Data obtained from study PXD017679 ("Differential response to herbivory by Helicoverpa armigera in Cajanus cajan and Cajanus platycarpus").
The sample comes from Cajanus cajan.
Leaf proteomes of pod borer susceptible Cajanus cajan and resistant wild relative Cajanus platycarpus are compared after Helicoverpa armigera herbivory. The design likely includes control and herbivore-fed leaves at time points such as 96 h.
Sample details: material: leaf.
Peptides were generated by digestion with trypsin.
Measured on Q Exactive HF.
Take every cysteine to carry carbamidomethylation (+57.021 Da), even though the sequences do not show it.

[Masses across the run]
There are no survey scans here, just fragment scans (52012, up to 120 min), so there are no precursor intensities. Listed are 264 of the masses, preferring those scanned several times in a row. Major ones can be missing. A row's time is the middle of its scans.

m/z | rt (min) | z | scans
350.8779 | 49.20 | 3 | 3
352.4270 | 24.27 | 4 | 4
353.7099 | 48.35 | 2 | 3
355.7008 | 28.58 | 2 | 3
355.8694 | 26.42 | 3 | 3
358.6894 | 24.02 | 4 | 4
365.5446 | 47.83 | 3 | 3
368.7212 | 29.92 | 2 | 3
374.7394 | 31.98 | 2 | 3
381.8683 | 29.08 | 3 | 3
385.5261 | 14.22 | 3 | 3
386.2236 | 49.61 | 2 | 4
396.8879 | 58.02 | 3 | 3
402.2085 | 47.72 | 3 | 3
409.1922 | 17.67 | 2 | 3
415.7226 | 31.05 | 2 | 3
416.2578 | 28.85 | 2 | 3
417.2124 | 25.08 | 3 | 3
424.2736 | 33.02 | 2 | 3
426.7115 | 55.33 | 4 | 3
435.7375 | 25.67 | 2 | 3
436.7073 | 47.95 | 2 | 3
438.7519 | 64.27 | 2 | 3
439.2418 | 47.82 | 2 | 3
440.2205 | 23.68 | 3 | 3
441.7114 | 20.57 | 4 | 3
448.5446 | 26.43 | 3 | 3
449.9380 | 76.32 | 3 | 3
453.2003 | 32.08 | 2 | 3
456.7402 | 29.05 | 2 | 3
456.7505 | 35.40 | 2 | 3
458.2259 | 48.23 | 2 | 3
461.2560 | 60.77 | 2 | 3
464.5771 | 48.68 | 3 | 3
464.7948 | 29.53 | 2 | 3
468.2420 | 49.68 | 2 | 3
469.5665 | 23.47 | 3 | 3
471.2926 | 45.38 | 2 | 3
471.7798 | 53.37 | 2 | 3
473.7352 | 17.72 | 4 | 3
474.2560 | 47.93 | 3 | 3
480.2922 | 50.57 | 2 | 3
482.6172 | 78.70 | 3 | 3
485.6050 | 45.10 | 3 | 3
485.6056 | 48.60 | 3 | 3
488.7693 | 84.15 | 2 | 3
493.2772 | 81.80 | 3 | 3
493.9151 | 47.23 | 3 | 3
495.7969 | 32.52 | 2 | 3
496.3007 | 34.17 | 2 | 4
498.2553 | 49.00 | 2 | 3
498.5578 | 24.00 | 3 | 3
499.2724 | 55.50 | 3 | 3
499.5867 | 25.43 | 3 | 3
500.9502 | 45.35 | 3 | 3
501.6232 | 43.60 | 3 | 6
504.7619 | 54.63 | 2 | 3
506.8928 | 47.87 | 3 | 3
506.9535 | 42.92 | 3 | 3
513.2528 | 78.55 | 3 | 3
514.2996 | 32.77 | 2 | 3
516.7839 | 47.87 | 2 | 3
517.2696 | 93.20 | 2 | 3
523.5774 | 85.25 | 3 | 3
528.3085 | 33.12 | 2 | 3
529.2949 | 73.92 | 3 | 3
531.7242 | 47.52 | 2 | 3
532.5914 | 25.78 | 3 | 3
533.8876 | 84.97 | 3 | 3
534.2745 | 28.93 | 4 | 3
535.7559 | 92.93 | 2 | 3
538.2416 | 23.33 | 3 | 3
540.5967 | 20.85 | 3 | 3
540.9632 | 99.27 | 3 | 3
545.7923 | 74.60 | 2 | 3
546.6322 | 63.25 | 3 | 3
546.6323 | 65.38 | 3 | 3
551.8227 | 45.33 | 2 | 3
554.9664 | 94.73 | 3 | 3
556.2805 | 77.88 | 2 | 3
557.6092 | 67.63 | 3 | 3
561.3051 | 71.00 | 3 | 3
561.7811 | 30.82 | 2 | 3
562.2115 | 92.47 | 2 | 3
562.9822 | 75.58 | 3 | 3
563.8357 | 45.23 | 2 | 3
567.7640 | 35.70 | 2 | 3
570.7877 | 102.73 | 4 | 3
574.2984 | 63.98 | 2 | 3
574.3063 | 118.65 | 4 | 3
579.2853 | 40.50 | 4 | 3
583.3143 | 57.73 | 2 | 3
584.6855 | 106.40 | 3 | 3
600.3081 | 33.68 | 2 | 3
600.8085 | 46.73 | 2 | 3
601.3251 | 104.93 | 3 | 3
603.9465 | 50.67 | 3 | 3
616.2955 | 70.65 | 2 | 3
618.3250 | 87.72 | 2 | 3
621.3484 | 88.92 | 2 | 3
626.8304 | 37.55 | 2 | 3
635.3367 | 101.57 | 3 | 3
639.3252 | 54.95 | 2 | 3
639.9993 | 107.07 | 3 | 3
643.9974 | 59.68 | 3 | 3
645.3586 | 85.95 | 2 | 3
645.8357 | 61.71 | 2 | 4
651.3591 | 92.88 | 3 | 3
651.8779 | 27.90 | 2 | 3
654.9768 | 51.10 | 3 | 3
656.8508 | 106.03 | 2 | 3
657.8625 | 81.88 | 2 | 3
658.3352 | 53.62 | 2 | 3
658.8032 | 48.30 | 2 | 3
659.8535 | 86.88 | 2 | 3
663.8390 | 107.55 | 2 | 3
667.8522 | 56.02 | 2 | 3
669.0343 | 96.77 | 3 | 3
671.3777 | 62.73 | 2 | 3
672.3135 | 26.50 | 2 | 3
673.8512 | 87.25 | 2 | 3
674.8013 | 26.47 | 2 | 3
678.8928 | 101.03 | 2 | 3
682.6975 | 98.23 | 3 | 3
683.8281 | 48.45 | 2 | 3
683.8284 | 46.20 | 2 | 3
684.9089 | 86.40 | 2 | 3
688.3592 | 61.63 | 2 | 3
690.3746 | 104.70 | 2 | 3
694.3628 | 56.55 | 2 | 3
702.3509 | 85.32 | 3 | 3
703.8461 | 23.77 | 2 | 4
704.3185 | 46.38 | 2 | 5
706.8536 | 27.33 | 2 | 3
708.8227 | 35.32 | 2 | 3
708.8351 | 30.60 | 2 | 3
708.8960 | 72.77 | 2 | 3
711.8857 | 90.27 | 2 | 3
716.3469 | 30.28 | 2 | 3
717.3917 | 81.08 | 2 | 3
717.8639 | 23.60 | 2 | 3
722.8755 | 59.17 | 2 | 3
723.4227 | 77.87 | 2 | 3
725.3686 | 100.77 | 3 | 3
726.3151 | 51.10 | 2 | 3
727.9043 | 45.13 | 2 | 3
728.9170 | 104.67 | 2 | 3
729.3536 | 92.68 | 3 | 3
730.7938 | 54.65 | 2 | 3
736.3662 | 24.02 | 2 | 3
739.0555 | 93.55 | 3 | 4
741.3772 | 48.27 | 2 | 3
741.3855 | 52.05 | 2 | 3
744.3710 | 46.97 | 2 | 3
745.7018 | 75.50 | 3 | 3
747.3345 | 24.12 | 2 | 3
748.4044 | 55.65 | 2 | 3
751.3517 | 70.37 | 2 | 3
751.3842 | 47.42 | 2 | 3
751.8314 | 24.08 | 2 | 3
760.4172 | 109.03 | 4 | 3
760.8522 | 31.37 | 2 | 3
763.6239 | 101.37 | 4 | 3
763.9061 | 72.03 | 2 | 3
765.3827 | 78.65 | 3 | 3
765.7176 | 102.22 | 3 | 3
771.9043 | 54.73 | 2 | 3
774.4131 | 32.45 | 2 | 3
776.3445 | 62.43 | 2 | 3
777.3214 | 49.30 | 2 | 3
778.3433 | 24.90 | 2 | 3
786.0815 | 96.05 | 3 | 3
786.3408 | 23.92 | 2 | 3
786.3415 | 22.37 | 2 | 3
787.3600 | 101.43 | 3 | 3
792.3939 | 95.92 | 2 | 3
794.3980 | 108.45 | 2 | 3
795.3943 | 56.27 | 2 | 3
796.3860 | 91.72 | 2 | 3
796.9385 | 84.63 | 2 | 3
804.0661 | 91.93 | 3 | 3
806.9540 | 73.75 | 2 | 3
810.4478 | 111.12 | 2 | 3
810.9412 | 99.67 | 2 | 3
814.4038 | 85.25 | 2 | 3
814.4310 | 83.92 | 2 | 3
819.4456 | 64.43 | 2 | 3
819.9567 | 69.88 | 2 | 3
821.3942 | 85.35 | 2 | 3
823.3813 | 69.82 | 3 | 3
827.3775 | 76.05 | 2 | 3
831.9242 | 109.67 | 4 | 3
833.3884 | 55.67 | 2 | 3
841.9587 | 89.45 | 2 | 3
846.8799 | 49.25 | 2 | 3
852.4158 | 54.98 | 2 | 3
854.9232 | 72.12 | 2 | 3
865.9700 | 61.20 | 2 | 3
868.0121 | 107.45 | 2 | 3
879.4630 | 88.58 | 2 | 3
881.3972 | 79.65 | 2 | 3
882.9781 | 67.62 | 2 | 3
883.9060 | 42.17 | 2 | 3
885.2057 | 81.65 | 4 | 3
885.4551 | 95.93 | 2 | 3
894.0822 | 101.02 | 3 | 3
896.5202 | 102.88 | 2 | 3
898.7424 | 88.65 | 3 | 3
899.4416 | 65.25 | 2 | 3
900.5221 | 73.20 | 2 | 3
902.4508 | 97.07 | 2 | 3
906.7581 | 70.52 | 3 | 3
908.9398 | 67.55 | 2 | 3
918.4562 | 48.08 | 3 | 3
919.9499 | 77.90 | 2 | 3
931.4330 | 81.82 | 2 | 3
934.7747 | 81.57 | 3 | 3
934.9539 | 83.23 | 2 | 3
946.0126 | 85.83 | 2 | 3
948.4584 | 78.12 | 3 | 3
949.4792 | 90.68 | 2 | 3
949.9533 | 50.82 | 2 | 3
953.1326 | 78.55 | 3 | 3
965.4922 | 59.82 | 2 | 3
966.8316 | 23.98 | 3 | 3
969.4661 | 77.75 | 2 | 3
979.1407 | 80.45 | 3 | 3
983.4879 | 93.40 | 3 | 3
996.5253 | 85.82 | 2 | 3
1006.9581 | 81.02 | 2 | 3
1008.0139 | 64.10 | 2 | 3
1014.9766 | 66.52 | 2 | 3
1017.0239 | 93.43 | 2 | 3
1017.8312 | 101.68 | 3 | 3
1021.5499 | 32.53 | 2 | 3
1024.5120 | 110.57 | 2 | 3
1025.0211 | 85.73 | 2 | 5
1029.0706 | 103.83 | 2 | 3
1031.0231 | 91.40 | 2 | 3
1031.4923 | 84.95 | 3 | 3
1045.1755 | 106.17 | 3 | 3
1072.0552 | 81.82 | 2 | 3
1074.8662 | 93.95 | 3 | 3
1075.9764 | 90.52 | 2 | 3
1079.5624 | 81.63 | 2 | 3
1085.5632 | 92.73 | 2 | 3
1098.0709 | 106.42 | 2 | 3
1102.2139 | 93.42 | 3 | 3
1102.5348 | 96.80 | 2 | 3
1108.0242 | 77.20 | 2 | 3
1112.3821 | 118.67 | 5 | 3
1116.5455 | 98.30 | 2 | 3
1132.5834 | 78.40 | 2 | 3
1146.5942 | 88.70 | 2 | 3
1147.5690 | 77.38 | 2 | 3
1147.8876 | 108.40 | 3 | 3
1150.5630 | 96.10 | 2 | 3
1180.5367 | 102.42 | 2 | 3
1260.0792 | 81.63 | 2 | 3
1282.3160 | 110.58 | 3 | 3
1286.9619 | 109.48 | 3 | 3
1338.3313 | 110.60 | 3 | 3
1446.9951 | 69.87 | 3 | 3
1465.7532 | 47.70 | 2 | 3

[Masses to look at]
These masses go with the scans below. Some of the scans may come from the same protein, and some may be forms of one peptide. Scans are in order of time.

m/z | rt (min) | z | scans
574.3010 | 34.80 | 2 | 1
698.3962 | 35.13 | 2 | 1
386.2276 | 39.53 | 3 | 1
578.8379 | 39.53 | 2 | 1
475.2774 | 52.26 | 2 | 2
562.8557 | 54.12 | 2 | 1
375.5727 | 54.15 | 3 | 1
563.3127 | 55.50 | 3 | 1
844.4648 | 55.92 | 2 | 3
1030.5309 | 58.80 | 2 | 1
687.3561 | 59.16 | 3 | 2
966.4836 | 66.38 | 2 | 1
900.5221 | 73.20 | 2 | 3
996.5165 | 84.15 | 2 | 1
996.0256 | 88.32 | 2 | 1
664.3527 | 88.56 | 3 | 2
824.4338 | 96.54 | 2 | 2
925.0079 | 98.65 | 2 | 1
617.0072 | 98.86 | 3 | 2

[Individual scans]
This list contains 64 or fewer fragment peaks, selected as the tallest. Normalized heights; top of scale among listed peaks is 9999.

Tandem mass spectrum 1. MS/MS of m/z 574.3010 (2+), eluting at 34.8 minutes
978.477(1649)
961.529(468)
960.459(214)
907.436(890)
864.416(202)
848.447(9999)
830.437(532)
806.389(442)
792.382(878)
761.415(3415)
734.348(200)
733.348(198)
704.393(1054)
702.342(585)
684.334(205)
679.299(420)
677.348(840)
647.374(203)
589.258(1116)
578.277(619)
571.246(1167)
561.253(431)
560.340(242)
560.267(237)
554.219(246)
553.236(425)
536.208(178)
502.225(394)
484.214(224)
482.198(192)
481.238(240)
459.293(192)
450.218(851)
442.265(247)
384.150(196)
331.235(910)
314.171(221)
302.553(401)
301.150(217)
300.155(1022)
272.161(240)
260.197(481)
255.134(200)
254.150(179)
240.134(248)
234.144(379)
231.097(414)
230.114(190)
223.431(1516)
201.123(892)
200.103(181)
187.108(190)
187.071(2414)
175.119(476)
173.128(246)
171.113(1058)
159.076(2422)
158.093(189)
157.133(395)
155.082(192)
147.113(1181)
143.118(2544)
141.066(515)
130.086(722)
Proposed peptide: DAISGGSTQAIK
Est. probability: 99%
Peak identities: y9 848.447, y8 761.415, a2 159.076, b2 187.071, y1 147.113, y7 704.393, b3 300.155, y3 331.235, internal IS 201.123, y1-NH3 130.086, y9-H2O 830.437, y2 260.197, y10 961.529, y4-NH3 442.265, internal IS-CO 173.128, y5 560.340, a3 272.161, internal TQA 301.150, y6 647.374, y4 459.293, internal TQ 230.114, internal QA 200.103

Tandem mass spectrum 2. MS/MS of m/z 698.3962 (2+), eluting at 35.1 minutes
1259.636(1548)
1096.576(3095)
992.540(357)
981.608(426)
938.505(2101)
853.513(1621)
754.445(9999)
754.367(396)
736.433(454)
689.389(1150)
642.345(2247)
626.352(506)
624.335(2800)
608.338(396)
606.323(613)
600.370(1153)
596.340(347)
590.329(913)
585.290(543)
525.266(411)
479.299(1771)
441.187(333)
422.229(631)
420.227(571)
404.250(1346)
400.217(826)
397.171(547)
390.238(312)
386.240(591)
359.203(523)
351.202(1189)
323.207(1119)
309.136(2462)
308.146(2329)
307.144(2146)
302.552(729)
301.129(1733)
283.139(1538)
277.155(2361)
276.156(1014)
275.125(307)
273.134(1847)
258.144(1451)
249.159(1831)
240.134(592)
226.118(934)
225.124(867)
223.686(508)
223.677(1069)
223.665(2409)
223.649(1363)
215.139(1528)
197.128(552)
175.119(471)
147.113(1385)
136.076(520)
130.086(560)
Proposed peptide: ELGDKVPGPVKEK
Est. probability: 99%
Peak identities: y7 754.445, b6-H2O 624.335, b6 642.345, internal PGPVK 479.299, y8 853.513, a2 215.139, y2-H2O 258.144, y1 147.113, y3 404.250, internal VPGP 351.202, y5 600.370, precursor-H2O²⁺ 689.389, y2 276.156, b2-H2O 225.124, internal GDKV 400.217, y3-H2O 386.240, y1-NH3 130.086, internal VP 197.128, b4-H2O 397.171, y7-H2O 736.433, y9 981.608, b5-H2O 525.266, internal PGPVKE 608.338, b10 992.540

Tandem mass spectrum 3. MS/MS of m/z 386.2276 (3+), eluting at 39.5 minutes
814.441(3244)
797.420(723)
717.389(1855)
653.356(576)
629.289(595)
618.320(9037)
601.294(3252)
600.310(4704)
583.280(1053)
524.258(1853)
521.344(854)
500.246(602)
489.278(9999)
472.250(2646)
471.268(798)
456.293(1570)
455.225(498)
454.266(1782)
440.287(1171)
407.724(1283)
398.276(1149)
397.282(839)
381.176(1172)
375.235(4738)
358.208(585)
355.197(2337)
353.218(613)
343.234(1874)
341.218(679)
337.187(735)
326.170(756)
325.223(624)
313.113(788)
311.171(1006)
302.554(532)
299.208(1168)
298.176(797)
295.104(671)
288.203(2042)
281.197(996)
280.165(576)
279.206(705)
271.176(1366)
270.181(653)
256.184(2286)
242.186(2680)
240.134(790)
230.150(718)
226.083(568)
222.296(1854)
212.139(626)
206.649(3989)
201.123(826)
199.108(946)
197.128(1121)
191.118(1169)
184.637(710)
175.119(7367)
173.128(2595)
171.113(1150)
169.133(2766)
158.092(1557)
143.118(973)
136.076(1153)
Proposed peptide: LKTPVENSLR
Est. probability: 99%
Peak identities: y4 489.278, y5 618.320, y1 175.119, y3 375.235, y5-H2O 600.310, y5-NH3 601.294, y7 814.441, internal PV-CO 169.133, b2 242.186, y4-NH3 472.250, internal SL-CO 173.128, y2 288.203, b3 343.234, y6 717.389, y1-NH3 158.092, y2-NH3 271.176, y7²⁺ 407.724, b4 440.287, internal TP-CO 171.113, internal PV 197.128, internal TP 199.108, b5-H2O 521.344, internal SL 201.123, y4-H2O 471.268, internal TPV 298.176, internal PVE 326.170, y7-NH3 797.420, internal KT 230.150, b5²⁺ 270.181, internal KT-H2O 212.139, b3-H2O 325.223, y3-NH3 358.208, internal TPV-H2O 280.165

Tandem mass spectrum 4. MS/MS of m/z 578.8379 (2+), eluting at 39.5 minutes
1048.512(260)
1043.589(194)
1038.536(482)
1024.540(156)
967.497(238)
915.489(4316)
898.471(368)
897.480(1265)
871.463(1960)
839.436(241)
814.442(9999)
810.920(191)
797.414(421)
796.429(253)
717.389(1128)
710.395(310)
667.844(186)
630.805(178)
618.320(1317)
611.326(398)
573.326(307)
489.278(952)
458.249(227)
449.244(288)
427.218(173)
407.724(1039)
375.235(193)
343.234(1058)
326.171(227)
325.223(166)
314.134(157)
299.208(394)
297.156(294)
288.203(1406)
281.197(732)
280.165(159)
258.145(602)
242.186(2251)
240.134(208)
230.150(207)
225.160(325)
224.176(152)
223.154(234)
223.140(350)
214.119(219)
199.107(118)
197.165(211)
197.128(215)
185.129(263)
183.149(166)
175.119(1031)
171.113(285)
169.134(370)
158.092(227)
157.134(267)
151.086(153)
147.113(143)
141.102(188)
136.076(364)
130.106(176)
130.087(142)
Same neutral mass as scan 3, in a different charge state and at about the same time. Shared peaks include that scan's y1, y2, y3, y4, y5, y6, y7 and y7²⁺.
Proposed peptide: LKTPVENSLR
Est. probability: 99%
Peak identities: y7 814.442, y8 915.489, b2 242.186, y2 288.203, y5 618.320, y8-H2O 897.480, y6 717.389, b3 343.234, y7²⁺ 407.724, y1 175.119, y4 489.278, y7-NH3 797.414, internal PV-CO 169.134, y8-NH3 898.471, b2-NH3 225.160, y8-H2O²⁺ 449.244, internal TP-CO 171.113, y7-H2O 796.429, y1-NH3 158.092, y8²⁺ 458.249, internal PVE 326.171, internal PV 197.128, internal KT 230.150, y9 1043.589, y3 375.235, internal TPVE 427.218, b3-H2O 325.223, b2-H2O 224.176, internal TP 199.107

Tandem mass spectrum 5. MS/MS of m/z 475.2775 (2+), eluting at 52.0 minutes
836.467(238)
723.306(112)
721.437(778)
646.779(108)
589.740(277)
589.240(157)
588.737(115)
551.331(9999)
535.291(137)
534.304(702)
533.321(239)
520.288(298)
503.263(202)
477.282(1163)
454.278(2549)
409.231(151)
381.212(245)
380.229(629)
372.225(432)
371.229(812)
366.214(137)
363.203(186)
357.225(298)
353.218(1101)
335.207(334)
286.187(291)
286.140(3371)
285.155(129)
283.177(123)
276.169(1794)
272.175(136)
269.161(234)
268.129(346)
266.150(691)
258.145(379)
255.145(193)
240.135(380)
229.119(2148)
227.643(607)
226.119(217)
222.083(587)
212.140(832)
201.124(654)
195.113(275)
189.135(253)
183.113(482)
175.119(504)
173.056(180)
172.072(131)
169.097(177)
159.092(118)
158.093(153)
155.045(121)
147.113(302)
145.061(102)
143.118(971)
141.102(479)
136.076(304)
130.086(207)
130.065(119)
Proposed peptide: LDGIPPAPR[Methyl]
Est. probability: 75%
Other contenders: anything else (25%)
Peak identities: y5 551.331, b3 286.140, y4 454.278, b2 229.119, y5²⁺ 276.169, y7 721.437, y5-NH3 534.304, internal PPA 266.150, a2 201.124, y4²⁺ 227.643, internal PA-CO 141.102, a3 258.145, b3-H2O 268.129, y3 357.225, y2 286.187, internal PP 195.113, y1 189.135, b4-H2O 381.212, y8 836.467, y2-NH3 269.161, internal PPAP 363.203, internal DG 173.056, internal PA 169.097, internal DG-CO 145.061

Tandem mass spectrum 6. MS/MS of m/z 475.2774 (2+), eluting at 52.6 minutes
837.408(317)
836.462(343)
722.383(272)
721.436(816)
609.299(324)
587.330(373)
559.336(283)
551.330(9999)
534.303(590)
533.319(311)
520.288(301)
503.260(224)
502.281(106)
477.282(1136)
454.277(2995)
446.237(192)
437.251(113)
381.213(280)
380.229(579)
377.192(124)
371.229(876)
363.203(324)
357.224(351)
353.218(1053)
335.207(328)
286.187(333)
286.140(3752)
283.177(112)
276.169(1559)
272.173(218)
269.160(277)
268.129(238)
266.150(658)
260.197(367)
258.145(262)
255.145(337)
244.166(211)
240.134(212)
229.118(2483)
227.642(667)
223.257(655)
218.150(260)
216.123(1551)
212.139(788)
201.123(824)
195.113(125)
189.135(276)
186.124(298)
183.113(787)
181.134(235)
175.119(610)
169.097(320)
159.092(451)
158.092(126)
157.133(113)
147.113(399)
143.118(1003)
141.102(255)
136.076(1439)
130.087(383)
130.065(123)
Proposed peptide: LDGIPPAPR[Methyl]
Est. probability: 70%
Other contenders: anything else (30%)
Peak identities: y5 551.330, b3 286.140, y4 454.277, b2 229.118, y5²⁺ 276.169, a2 201.123, y7 721.436, y4²⁺ 227.642, internal PPA 266.150, y5-NH3 534.303, y3 357.224, y8 836.462, y2 286.187, internal PPAP 363.203, internal PA 169.097, b4-H2O 381.213, y2-NH3 269.160, y1 189.135, a3 258.145, internal PA-CO 141.102, b3-H2O 268.129, internal PP 195.113, y4-NH3 437.251

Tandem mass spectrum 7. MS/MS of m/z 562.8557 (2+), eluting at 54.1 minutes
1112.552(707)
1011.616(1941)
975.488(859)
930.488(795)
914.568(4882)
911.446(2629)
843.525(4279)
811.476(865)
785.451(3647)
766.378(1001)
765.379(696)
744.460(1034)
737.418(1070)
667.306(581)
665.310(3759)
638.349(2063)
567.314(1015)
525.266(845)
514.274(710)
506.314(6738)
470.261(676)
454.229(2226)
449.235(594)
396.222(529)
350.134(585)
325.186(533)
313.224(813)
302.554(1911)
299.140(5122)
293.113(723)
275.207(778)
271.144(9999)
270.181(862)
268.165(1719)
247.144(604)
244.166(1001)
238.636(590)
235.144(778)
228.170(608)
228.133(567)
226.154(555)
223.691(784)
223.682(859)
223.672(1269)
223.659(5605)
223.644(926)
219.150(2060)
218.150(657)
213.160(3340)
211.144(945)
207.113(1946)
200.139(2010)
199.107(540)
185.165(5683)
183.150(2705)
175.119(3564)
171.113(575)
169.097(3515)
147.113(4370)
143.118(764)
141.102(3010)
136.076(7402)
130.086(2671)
Proposed peptide: IPAVQELVKK
Est. probability: 99%
Peak identities: y9²⁺ 506.314, y8 914.568, y1 147.113, y7 843.525, a2 183.150, y1-NH3 130.086, b6 638.349, y9 1011.616, internal PAV 268.165, y6 744.460, b2 211.144, internal PAVQE 525.266, y2 275.207, internal VQEL 470.261, internal PAVQ 396.222

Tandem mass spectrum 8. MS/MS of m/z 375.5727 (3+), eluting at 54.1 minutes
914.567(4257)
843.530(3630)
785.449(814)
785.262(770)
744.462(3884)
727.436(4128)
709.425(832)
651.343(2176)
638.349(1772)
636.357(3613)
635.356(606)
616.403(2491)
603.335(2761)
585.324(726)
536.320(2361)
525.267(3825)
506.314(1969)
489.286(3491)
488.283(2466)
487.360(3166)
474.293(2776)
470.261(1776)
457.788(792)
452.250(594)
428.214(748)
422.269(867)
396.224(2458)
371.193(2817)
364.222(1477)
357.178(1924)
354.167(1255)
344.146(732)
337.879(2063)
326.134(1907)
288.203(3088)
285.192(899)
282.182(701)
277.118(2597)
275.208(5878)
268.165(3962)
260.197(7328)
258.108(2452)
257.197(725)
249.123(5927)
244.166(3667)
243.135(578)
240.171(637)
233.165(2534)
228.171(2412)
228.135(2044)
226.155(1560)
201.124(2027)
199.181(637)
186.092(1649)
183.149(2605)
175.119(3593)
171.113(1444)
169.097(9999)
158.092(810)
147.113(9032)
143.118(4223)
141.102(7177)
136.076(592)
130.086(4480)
The same neutral mass as scan 7, at another charge and at about the same time. Shared peaks include scan 7's b6, y1, y2, y6, y7, y8 and y9²⁺.
Proposed peptide: IPAVQELVKK
Est. probability: 99%
Peak identities: y1 147.113, y2 275.208, y1-NH3 130.086, y8 914.567, y6-NH3 727.436, internal PAV 268.165, y6 744.462, internal PAVQE 525.267, y7 843.530, y4 487.360, internal QEL 371.193, a2 183.149, y5 616.403, internal PAVQ 396.224, y9³⁺ 337.879, y9²⁺ 506.314, internal VQE 357.178, internal VQEL 470.261, b6 638.349, y6-NH3²⁺ 364.222, y7²⁺ 422.269, y8²⁺ 457.788, internal AVQE 428.214, y2-H2O 257.197, b3 282.182

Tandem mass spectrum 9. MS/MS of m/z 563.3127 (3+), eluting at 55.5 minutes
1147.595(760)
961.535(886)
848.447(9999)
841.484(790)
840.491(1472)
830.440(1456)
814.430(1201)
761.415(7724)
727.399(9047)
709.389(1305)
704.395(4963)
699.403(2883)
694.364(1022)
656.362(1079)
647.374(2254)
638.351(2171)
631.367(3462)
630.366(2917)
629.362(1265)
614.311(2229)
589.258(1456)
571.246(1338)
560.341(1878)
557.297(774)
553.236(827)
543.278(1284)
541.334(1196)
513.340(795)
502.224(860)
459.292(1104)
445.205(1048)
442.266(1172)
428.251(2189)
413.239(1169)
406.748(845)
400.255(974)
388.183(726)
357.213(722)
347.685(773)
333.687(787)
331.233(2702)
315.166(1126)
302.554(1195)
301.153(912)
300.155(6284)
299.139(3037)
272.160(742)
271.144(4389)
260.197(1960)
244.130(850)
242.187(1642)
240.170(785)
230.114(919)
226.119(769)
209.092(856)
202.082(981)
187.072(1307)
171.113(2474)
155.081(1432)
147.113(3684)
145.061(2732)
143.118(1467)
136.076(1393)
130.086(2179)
Against scan 1, the neutral mass is about 540.33 Da heavier. Recurring here: scan 1's y3, y4, y5, y6, y7, y8, y9 and y10. Moved by the same mass: that scan's b2 to 727.399 (b7 here).
Proposed peptide: LGELKDAISGGSTQAIK
Est. probability: 99%
Peak identities: y9 848.447, b7 727.399, y8 761.415, b3 300.155, y7 704.395, y1 147.113, a7 699.403, internal SG 145.061, y3 331.233, b2 171.113, y6 647.374, internal GELK 428.251, y1-NH3 130.086, y13²⁺ 638.351, y2 260.197, y5 560.341, y2-H2O 242.187, a2 143.118, y9-H2O 830.440, internal GE 187.072, b7-H2O 709.389, y6-H2O 629.362, b5 541.334, y4-NH3 442.266, b4 413.239, internal KDA 315.166, y4 459.292, b6 656.362, internal SGG 202.082, internal TQ 230.114, internal TQA 301.153, y10 961.535, internal KD 244.130, a5 513.340, y12 1147.595, a3 272.160, internal STQA 388.183, internal LKD 357.213

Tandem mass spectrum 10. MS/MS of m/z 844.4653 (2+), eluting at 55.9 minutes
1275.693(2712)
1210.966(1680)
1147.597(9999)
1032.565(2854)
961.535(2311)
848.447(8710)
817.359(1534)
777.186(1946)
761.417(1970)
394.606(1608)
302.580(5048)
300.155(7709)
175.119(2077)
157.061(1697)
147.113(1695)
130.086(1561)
The same neutral mass as scan 9, in a different charge state and at about the same time. Shared peaks include that scan's b3, y1, y8, y9, y10 and y12.
Proposed peptide: LGELKDAISGGSTQAIK
Est. probability: 99%
Peak identities: y12 1147.597, y9 848.447, b3 300.155, y11 1032.565, y13 1275.693, y10 961.535, y8 761.417, y1 147.113, y1-NH3 130.086

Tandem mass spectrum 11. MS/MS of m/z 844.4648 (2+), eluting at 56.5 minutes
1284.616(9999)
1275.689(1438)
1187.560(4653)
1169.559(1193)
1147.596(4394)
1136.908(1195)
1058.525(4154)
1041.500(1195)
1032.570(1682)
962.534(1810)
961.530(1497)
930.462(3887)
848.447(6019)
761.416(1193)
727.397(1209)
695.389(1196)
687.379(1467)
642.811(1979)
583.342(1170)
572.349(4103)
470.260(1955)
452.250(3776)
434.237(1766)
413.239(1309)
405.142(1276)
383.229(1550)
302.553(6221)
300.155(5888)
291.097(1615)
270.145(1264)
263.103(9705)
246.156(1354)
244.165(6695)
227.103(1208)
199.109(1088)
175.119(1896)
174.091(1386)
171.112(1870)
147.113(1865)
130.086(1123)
Same precursor as scan 10. The peaks in common include scan 10's b3, y1, y8, y9, y10, y11, y12 and y13.
Proposed peptide: LGELKDAISGGSTQAIK
Est. probability: 99%
Peak identities: y9 848.447, b3 300.155, y12 1147.596, b2 171.112, y1 147.113, y10+i 962.534, y11 1032.570, y10 961.530, y13 1275.689, b4 413.239, b7 727.397, y8 761.416, y1-NH3 130.086

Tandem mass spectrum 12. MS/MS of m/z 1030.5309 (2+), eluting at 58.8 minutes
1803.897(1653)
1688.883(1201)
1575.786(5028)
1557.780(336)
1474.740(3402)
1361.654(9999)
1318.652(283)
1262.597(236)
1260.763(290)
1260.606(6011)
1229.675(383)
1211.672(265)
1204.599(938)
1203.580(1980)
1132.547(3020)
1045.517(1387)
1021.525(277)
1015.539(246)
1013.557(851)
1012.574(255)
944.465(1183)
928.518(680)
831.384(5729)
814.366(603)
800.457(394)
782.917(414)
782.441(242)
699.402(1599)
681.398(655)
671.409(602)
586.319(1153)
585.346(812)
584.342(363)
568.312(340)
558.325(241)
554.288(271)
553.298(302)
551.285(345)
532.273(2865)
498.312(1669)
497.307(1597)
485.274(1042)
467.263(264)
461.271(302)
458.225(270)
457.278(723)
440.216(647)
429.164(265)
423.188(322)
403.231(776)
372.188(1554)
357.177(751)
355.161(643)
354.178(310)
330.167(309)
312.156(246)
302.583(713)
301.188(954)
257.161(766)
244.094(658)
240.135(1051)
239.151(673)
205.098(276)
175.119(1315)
Proposed peptide: KQDITITGASTLPSDEVER
Est. probability: 99%
Peak identities: y13 1361.654, y12 1260.606, y7 831.384, y15 1575.786, y14 1474.740, y10 1132.547, y4 532.273, y11 1203.580, y17 1803.897, b6 699.402, b3 372.188, y9 1045.517, y1 175.119, y16 1688.883, y8 944.465, b5 586.319, b2-NH3 240.135, b4 485.274, y3 403.231, b2 257.161, internal QDI 357.177, a4 457.278, b9 928.518, b2-H2O 239.151, internal QD 244.094, b6-H2O 681.398, b3-NH3 355.161, y7-NH3 814.366, a6 671.409, b7 800.457, b12 1229.675, b5-H2O 568.312, y15-H2O 1557.780, b3-H2O 354.178, internal DIT 330.167, precursor-H2O²⁺ 1021.525, internal QDIT 458.225, internal PSDE 429.164, b12-H2O 1211.672, b4-H2O 467.263, internal DIT-H2O 312.156, b10 1015.539, b7-H2O 782.441, a5 558.325

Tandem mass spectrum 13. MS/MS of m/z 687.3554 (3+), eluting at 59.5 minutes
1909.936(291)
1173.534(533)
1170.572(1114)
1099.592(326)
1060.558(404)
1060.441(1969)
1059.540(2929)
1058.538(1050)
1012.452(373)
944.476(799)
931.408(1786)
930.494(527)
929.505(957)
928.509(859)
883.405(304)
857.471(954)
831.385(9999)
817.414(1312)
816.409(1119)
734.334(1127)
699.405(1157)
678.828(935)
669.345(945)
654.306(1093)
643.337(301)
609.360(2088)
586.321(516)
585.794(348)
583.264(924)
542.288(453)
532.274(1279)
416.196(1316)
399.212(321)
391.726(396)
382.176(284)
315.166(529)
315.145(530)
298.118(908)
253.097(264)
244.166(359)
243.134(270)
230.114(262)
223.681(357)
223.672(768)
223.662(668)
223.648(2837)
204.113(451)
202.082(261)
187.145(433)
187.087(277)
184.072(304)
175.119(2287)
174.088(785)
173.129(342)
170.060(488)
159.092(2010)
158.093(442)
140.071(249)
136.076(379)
Same neutral mass as scan 12, at another charge. The peaks in common include that scan's b5, b6, b9, y1, y4, y7 and y8.
Proposed peptide: KQDITITGASTLPSDEVER
Est. probability: 99%
Peak identities: y7 831.385, y1 175.119, y7²⁺ 416.196, y4 532.274, b6 699.405, y6 734.334, b9+i 929.505, b8 857.471, b9 928.509, y8 944.476, y5-H2O²⁺ 315.145, b5 586.321, y1-NH3 158.093, b7-H2O²⁺ 391.726, internal TGA 230.114

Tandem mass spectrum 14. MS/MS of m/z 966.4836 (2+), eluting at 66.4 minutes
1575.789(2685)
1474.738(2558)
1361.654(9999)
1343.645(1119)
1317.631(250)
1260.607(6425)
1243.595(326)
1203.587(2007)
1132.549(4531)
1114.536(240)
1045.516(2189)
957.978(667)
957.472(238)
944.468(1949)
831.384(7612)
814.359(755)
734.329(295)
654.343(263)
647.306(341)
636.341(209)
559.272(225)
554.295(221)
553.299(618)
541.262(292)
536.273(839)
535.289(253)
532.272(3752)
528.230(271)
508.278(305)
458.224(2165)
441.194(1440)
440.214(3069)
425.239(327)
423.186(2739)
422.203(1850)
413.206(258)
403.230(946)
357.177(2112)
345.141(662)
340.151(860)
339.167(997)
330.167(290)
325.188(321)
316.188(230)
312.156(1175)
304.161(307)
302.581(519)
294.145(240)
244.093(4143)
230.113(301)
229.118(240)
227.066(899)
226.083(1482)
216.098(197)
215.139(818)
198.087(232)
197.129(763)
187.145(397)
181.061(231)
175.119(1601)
Relative to scan 13, this peptide measures about 128.09 Da lighter. Shared peaks include scan 13's y1, y4, y6, y7 and y8. Moved by the same mass: that scan's b5 to 458.224 (b4 here).
Proposed peptide: QDITITGASTLPSDEVER
Est. probability: 99%
Peak identities: y13 1361.654, y7 831.384, y12 1260.607, y10 1132.549, b2 244.093, y4 532.272, b4-H2O 440.214, y15 1575.789, y14 1474.738, y9 1045.516, b4 458.224, b3 357.177, y11 1203.587, y8 944.468, y1 175.119, b2-H2O 226.083, b4-NH3 441.194, internal DIT-H2O 312.156, y13-H2O 1343.645, b3-H2O 339.167, y3 403.230, b2-NH3 227.066, b3-NH3 340.151, internal IT 215.139, internal IT-H2O 197.129, y7-NH3 814.359, b5-H2O 553.299, internal IT-CO 187.145, y5 647.306, y2 304.161, internal TGA 230.113, y6 734.329, internal DIT 330.167, internal PSDEV 528.230, b6-H2O 654.343, internal LPSD 413.206, y10-H2O 1114.536, internal DI 229.118, precursor-H2O²⁺ 957.472, internal TIT 316.188, a2 216.098

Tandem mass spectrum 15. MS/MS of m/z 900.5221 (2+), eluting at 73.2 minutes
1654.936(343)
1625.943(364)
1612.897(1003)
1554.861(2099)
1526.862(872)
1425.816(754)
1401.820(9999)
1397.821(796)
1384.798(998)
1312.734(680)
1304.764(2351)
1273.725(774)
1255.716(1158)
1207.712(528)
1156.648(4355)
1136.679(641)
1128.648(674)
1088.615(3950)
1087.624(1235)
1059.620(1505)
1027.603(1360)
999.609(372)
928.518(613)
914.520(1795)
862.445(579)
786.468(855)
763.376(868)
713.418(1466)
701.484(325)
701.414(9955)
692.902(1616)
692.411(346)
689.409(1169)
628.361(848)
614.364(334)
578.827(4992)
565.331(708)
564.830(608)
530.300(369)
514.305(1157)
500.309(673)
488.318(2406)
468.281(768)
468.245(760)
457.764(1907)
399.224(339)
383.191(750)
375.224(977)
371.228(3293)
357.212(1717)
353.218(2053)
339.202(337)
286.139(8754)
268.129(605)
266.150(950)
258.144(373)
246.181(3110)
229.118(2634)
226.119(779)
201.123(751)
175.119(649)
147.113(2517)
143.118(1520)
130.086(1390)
Proposed peptide: LDGIPPAPR[Methyl]GVPQIEVK
Est. probability: 85%
Other contenders: anything else (15%)
Peak identities: y13 1401.820, y13²⁺ 701.414, b3 286.139, a4 371.228, y2 246.181, b2 229.118, y1 147.113, y12 1304.764, b15 1554.861, y3-H2O 357.212, y13-NH3²⁺ 692.902, y6 713.418, y1-NH3 130.086, b11 1087.624, y13-NH3 1384.798, y3 375.224, internal PPA 266.150, a15 1526.862, y15²⁺ 786.468, a14 1397.821, internal PQ 226.119, internal PQIE 468.245, b14 1425.816, a2 201.123, internal DGIP 383.191, b13 1312.734, y10 1136.679, b3-H2O 268.129, y11 1207.712, a3 258.144, y13-H2O²⁺ 692.411, b4 399.224, internal PQI 339.202

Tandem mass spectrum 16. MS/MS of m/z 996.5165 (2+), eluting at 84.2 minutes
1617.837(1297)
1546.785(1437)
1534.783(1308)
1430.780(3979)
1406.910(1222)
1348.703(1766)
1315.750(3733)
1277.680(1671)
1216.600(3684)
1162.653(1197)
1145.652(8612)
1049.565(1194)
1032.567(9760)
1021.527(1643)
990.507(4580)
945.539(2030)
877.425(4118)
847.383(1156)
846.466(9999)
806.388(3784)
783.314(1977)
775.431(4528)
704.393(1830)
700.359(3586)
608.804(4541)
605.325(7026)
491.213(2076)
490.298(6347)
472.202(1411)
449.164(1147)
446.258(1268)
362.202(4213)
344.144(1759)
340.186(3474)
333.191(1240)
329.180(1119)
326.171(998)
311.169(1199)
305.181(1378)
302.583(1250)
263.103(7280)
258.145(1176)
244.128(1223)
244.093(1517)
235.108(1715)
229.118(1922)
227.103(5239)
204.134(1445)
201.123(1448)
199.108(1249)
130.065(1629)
Proposed peptide: FDIDAN[Deamidated]GILSVAAVDKGTGK
Est. probability: 90%
Peak identities: y9 846.466, y11 1032.567, y12 1145.652, b2 263.103, y6 605.325, y5 490.298, y8 775.431, y4 362.202, y15 1430.780, y14 1315.750, b4 491.213, y10 945.539, internal DI 229.118, y7 704.393, internal DID 344.144, a2 235.108, internal AN[Deamidated]G 244.093, internal LS 201.123, y2 204.134, y3 305.181, internal DK 244.128, internal SVA 258.145, b8 847.383, internal SVAA 329.180

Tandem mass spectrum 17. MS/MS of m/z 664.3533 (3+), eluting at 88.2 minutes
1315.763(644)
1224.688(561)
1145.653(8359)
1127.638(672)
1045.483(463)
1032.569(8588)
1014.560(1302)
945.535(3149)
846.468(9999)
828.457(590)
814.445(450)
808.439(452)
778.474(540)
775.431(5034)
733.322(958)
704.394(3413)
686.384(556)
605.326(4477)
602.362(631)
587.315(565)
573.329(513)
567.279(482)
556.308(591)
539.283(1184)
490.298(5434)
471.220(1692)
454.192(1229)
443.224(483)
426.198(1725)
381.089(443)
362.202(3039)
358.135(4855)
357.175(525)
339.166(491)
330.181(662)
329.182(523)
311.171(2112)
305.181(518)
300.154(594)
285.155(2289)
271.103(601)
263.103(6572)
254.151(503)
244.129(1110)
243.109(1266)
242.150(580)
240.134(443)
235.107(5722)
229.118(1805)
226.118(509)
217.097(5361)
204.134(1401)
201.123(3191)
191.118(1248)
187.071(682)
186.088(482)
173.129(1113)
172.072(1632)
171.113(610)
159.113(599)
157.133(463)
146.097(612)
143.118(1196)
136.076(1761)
Compared with scan 16, the neutral mass is about 0.98 Da lighter. The peaks in common include that scan's y6, y7, y8, y9, y10, y11, y12 and y14.
Proposed peptide: FDIDANGILSVAAVDKGTGK
Est. probability: 99%
Peak identities: y9 846.468, y11 1032.569, y12 1145.653, b2 263.103, a2 235.107, y5 490.298, y8 775.431, internal DANG 358.135, y6 605.326, y7 704.394, internal LS 201.123, y10 945.535, y4 362.202, internal NGI 285.155, internal DI 229.118, internal NG 172.072, y2 204.134, y11-H2O 1014.560, internal ANG 243.109, internal GI-CO 143.118, internal LS-CO 173.129, internal DK 244.129, b7 733.322, internal DA 187.071, y12-H2O 1127.638, y14 1315.763, internal GI 171.113, internal IDA 300.154, y9-H2O 828.457, internal VAA 242.150, y6-H2O 587.315, y7-H2O 686.384, internal AAVD 357.175, internal SVAA 329.182, y3 305.181, y12²⁺ 573.329, internal AN 186.088, y17²⁺ 808.439

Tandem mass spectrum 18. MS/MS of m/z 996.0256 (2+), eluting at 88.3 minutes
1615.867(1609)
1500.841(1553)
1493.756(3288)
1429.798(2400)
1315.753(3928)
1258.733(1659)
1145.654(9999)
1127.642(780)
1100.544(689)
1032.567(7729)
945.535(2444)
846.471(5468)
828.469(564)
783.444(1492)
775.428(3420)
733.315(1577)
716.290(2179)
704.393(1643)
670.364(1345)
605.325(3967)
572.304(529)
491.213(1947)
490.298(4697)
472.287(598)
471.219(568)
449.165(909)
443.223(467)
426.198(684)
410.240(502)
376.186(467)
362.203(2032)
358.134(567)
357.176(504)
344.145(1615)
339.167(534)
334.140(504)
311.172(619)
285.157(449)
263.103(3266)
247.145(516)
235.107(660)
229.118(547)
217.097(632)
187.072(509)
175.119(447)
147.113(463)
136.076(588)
The same neutral mass as scan 17, at another charge and at about the same time. Recurring here: scan 17's y6, y7, y8, y9, y10, y11, y12 and y14.
Proposed peptide: FDIDANGILSVAAVDKGTGK
Est. probability: 99%
Peak identities: y12 1145.654, y11 1032.567, y9 846.471, y5 490.298, y6 605.325, y14 1315.753, y8 775.428, b2 263.103, y10 945.535, y15 1429.798, b7-NH3 716.290, y4 362.203, b4 491.213, y13 1258.733, y7 704.393, internal DID 344.145, y17 1615.867, b7 733.315, y16 1500.841, y12-H2O 1127.642, a2 235.107, y5-H2O 472.287, internal DANG 358.134, internal DI 229.118, internal DA 187.072, internal AAVD 357.176, b3 376.186, y1 147.113, internal NGI 285.157

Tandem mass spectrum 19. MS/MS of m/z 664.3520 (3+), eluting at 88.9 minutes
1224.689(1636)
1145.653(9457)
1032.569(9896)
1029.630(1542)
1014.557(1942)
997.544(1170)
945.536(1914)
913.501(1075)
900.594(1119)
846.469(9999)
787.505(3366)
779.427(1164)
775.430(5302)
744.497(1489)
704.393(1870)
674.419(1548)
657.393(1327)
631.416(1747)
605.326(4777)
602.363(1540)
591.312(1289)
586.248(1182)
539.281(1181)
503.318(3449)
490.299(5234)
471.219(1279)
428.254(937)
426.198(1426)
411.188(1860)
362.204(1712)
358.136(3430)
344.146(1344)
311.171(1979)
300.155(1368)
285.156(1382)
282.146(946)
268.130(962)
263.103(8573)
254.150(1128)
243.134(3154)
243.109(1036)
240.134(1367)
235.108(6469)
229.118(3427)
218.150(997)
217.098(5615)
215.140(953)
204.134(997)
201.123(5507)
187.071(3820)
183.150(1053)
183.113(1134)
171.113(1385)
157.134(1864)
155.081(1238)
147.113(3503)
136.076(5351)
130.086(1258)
Same neutral mass as scan 18, in a different charge state. Recurring here: that scan's y5, y6, y7, y8, y9, y10, y11 and y12.
Proposed peptide: FDIDANGILSVAAVDKGTGK
Est. probability: 99%
Peak identities: y9 846.469, y11 1032.569, y12 1145.653, b2 263.103, a2 235.108, internal LS 201.123, y8 775.430, y5 490.299, y6 605.326, internal DA 187.071, y1 147.113, internal DANG 358.136, internal DI 229.118, y11-H2O 1014.557, y10 945.536, y7 704.393, y4 362.204, internal GI 171.113, internal NGI 285.156, internal IDA 300.155, internal DID 344.146, y1-NH3 130.086, internal LS-H2O 183.113, internal ANG 243.109, y2 204.134

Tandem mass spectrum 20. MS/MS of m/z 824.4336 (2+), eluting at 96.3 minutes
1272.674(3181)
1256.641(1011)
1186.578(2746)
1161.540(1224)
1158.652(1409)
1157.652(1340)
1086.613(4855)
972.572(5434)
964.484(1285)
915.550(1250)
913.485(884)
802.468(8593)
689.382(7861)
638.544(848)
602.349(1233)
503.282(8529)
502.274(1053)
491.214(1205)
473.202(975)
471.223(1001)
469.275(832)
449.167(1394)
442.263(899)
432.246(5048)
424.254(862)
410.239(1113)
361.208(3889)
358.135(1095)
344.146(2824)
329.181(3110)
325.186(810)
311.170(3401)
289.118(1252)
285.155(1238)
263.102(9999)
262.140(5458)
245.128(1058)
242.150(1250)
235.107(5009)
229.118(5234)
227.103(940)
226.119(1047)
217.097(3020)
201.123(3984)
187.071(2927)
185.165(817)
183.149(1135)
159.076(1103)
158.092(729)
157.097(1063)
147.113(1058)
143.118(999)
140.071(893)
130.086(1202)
Relative to scan 19, this peptide measures about 343.18 Da lighter. Recurring here: that scan's b2 and y1. Shifted by that mass: that scan's y6 to 262.140 (y2 here), y7 to 361.208 (y3 here), y8 to 432.246 (y4 here), y9 to 503.282 (y5 here), y10 to 602.349 (y6 here).
Proposed peptide: FDIDANGILSVAAVDK
Est. probability: 99%
Peak identities: b2 263.102, y8 802.468, y5 503.282, y7 689.382, y2 262.140, y10 972.572, internal DI 229.118, y4 432.246, a2 235.107, y11 1086.613, internal LS 201.123, y3 361.208, y13 1272.674, internal SVAA 329.181, internal DA 187.071, internal DID 344.146, y12+i 1158.652, y12 1157.652, internal VAA 242.150, y9 915.550, internal NGI 285.155, y6 602.349, b4 491.214, y1-NH3 130.086, internal DA-CO 159.076, internal DANG 358.135, y1 147.113, b4-H2O 473.202

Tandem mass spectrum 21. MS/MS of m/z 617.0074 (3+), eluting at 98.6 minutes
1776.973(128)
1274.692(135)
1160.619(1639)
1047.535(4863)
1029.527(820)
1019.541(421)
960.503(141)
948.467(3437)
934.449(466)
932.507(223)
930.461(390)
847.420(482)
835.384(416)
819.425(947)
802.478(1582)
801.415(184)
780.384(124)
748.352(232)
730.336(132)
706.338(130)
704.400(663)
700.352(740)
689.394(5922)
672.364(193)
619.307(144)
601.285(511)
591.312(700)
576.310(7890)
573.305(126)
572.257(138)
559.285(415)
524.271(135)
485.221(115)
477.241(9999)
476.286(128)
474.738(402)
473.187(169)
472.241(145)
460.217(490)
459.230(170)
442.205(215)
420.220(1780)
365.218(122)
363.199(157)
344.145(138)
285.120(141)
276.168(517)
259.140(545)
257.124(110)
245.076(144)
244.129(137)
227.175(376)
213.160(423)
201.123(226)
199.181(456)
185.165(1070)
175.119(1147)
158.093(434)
Proposed peptide: LSFKDLDEVILVGGSTR
Est. probability: 99%
Peak identities: y5 477.241, y6 576.310, y7 689.394, b9 1047.535, b8 948.467, y4 420.220, b10 1160.619, y8 802.478, y1 175.119, internal VI-CO 185.165, b7 819.425, b9-H2O 1029.527, b5 591.312, b6 704.400, y2-NH3 259.140, y2 276.168, y5-NH3 460.217, internal IL-CO 199.181, y1-NH3 158.093, internal VI 213.160, a9 1019.541, y6-NH3 559.285, b8²⁺ 474.738, b8-H2O 930.461, internal IL 227.175, b2 201.123, y7-NH3 672.364, b7-H2O 801.415, y5-H2O 459.230, internal DLDE 473.187, y3 363.199, internal KDLD 472.241, internal DE 245.076, internal DLD 344.145, internal KD 244.129, b9²⁺ 524.271, b4 476.286

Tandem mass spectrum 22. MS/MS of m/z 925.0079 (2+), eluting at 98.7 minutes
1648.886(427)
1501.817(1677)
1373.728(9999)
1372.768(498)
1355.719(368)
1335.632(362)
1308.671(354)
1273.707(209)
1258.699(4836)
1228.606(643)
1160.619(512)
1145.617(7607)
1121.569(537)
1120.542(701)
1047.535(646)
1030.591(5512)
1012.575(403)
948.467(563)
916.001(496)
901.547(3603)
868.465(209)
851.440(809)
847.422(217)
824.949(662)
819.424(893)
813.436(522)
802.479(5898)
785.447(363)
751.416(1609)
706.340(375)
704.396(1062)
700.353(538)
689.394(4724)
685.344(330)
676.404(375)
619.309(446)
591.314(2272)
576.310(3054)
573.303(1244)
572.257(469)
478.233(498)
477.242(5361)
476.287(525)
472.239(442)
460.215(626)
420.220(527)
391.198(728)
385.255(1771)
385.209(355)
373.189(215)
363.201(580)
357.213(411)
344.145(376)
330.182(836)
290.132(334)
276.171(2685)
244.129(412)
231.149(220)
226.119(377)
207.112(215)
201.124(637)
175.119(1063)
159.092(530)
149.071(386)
The same neutral mass as scan 21, in a different charge state and at about the same time. The peaks in common include that scan's b10, y1, y3, y4, y5, y6, y7 and y8.
Proposed peptide: LSFKDLDEVILVGGSTR
Est. probability: 99%
Peak identities: y13 1373.728, y11 1145.617, y8 802.479, y10 1030.591, y5 477.242, y12 1258.699, y7 689.394, y9 901.547, y6 576.310, internal FK 276.171, b5 591.314, y14 1501.817, y14²⁺ 751.416, y1 175.119, b6 704.396, b7 819.424, b3-H2O 330.182, internal FKD 391.198, y15²⁺ 824.949, b9 1047.535, b2 201.124, y5-NH3 460.215, y3 363.201, b8 948.467, y4 420.220, b4 476.287, b10 1160.619, internal SFKD 478.233, b12 1372.768, precursor-H2O²⁺ 916.001, internal KDLD 472.239, y15 1648.886, internal KD 244.129, internal KDL 357.213, y10-H2O 1012.575, internal DLD 344.145, a6 676.404, y8-NH3 785.447, b11 1273.707, y16²⁺ 868.465

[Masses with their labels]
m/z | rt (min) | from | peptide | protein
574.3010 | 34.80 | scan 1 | DAISGGSTQAIK | Stromal 70 kDa heat shock-related protein, chloroplastic (A0A151T835)
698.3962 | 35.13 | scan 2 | ELGDKVPGPVKEK | Stromal 70 kDa heat shock-related protein, chloroplastic (A0A151T835)
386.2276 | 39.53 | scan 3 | LKTPVENSLR | Stromal 70 kDa heat shock-related protein, chloroplastic (A0A151T835)
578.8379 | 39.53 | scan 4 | LKTPVENSLR | Stromal 70 kDa heat shock-related protein, chloroplastic (A0A151T835)
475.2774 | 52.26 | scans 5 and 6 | LDGIPPAPR[Methyl] (uncertain) | Stromal 70 kDa heat shock-related protein, chloroplastic (A0A151T835), if the peptide is right
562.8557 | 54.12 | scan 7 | IPAVQELVKK | Stromal 70 kDa heat shock-related protein, chloroplastic (A0A151T835)
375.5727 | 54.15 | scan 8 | IPAVQELVKK | Stromal 70 kDa heat shock-related protein, chloroplastic (A0A151T835)
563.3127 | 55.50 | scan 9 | LGELKDAISGGSTQAIK | Stromal 70 kDa heat shock-related protein, chloroplastic (A0A151T835)
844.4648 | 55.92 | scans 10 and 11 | LGELKDAISGGSTQAIK | Stromal 70 kDa heat shock-related protein, chloroplastic (A0A151T835)
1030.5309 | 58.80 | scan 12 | KQDITITGASTLPSDEVER | Stromal 70 kDa heat shock-related protein, chloroplastic (A0A151T835)
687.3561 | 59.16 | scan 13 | KQDITITGASTLPSDEVER | Stromal 70 kDa heat shock-related protein, chloroplastic (A0A151T835)
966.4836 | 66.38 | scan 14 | QDITITGASTLPSDEVER | Stromal 70 kDa heat shock-related protein, chloroplastic (A0A151T835)
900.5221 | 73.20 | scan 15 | LDGIPPAPR[Methyl]GVPQIEVK | Stromal 70 kDa heat shock-related protein, chloroplastic (A0A151T835)
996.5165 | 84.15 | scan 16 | FDIDAN[Deamidated]GILSVAAVDKGTGK | Stromal 70 kDa heat shock-related protein, chloroplastic (A0A151T835)
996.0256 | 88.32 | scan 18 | FDIDANGILSVAAVDKGTGK | Stromal 70 kDa heat shock-related protein, chloroplastic (A0A151T835)
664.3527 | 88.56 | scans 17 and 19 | FDIDANGILSVAAVDKGTGK | Stromal 70 kDa heat shock-related protein, chloroplastic (A0A151T835)
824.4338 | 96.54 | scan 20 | FDIDANGILSVAAVDK | Stromal 70 kDa heat shock-related protein, chloroplastic (A0A151T835)
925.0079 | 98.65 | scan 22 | LSFKDLDEVILVGGSTR | Stromal 70 kDa heat shock-related protein, chloroplastic (A0A151T835)
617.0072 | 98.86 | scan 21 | LSFKDLDEVILVGGSTR | Stromal 70 kDa heat shock-related protein, chloroplastic (A0A151T835)

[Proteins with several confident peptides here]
- Scans 1, 2, 3, 4, 7, 8, 9, 10, 11, 12, 13, 14, 15, 16, 17, 18, 19, 20, 21 and 22: 11 peptides of Stromal 70 kDa heat shock-related protein, chloroplastic (KK1_017786, A0A151T835). These scans cover residues 360-369, 373-399, 503-558, 596-608 and 613-629 of its 689 residues. Scans 5 and 6 may belong here too.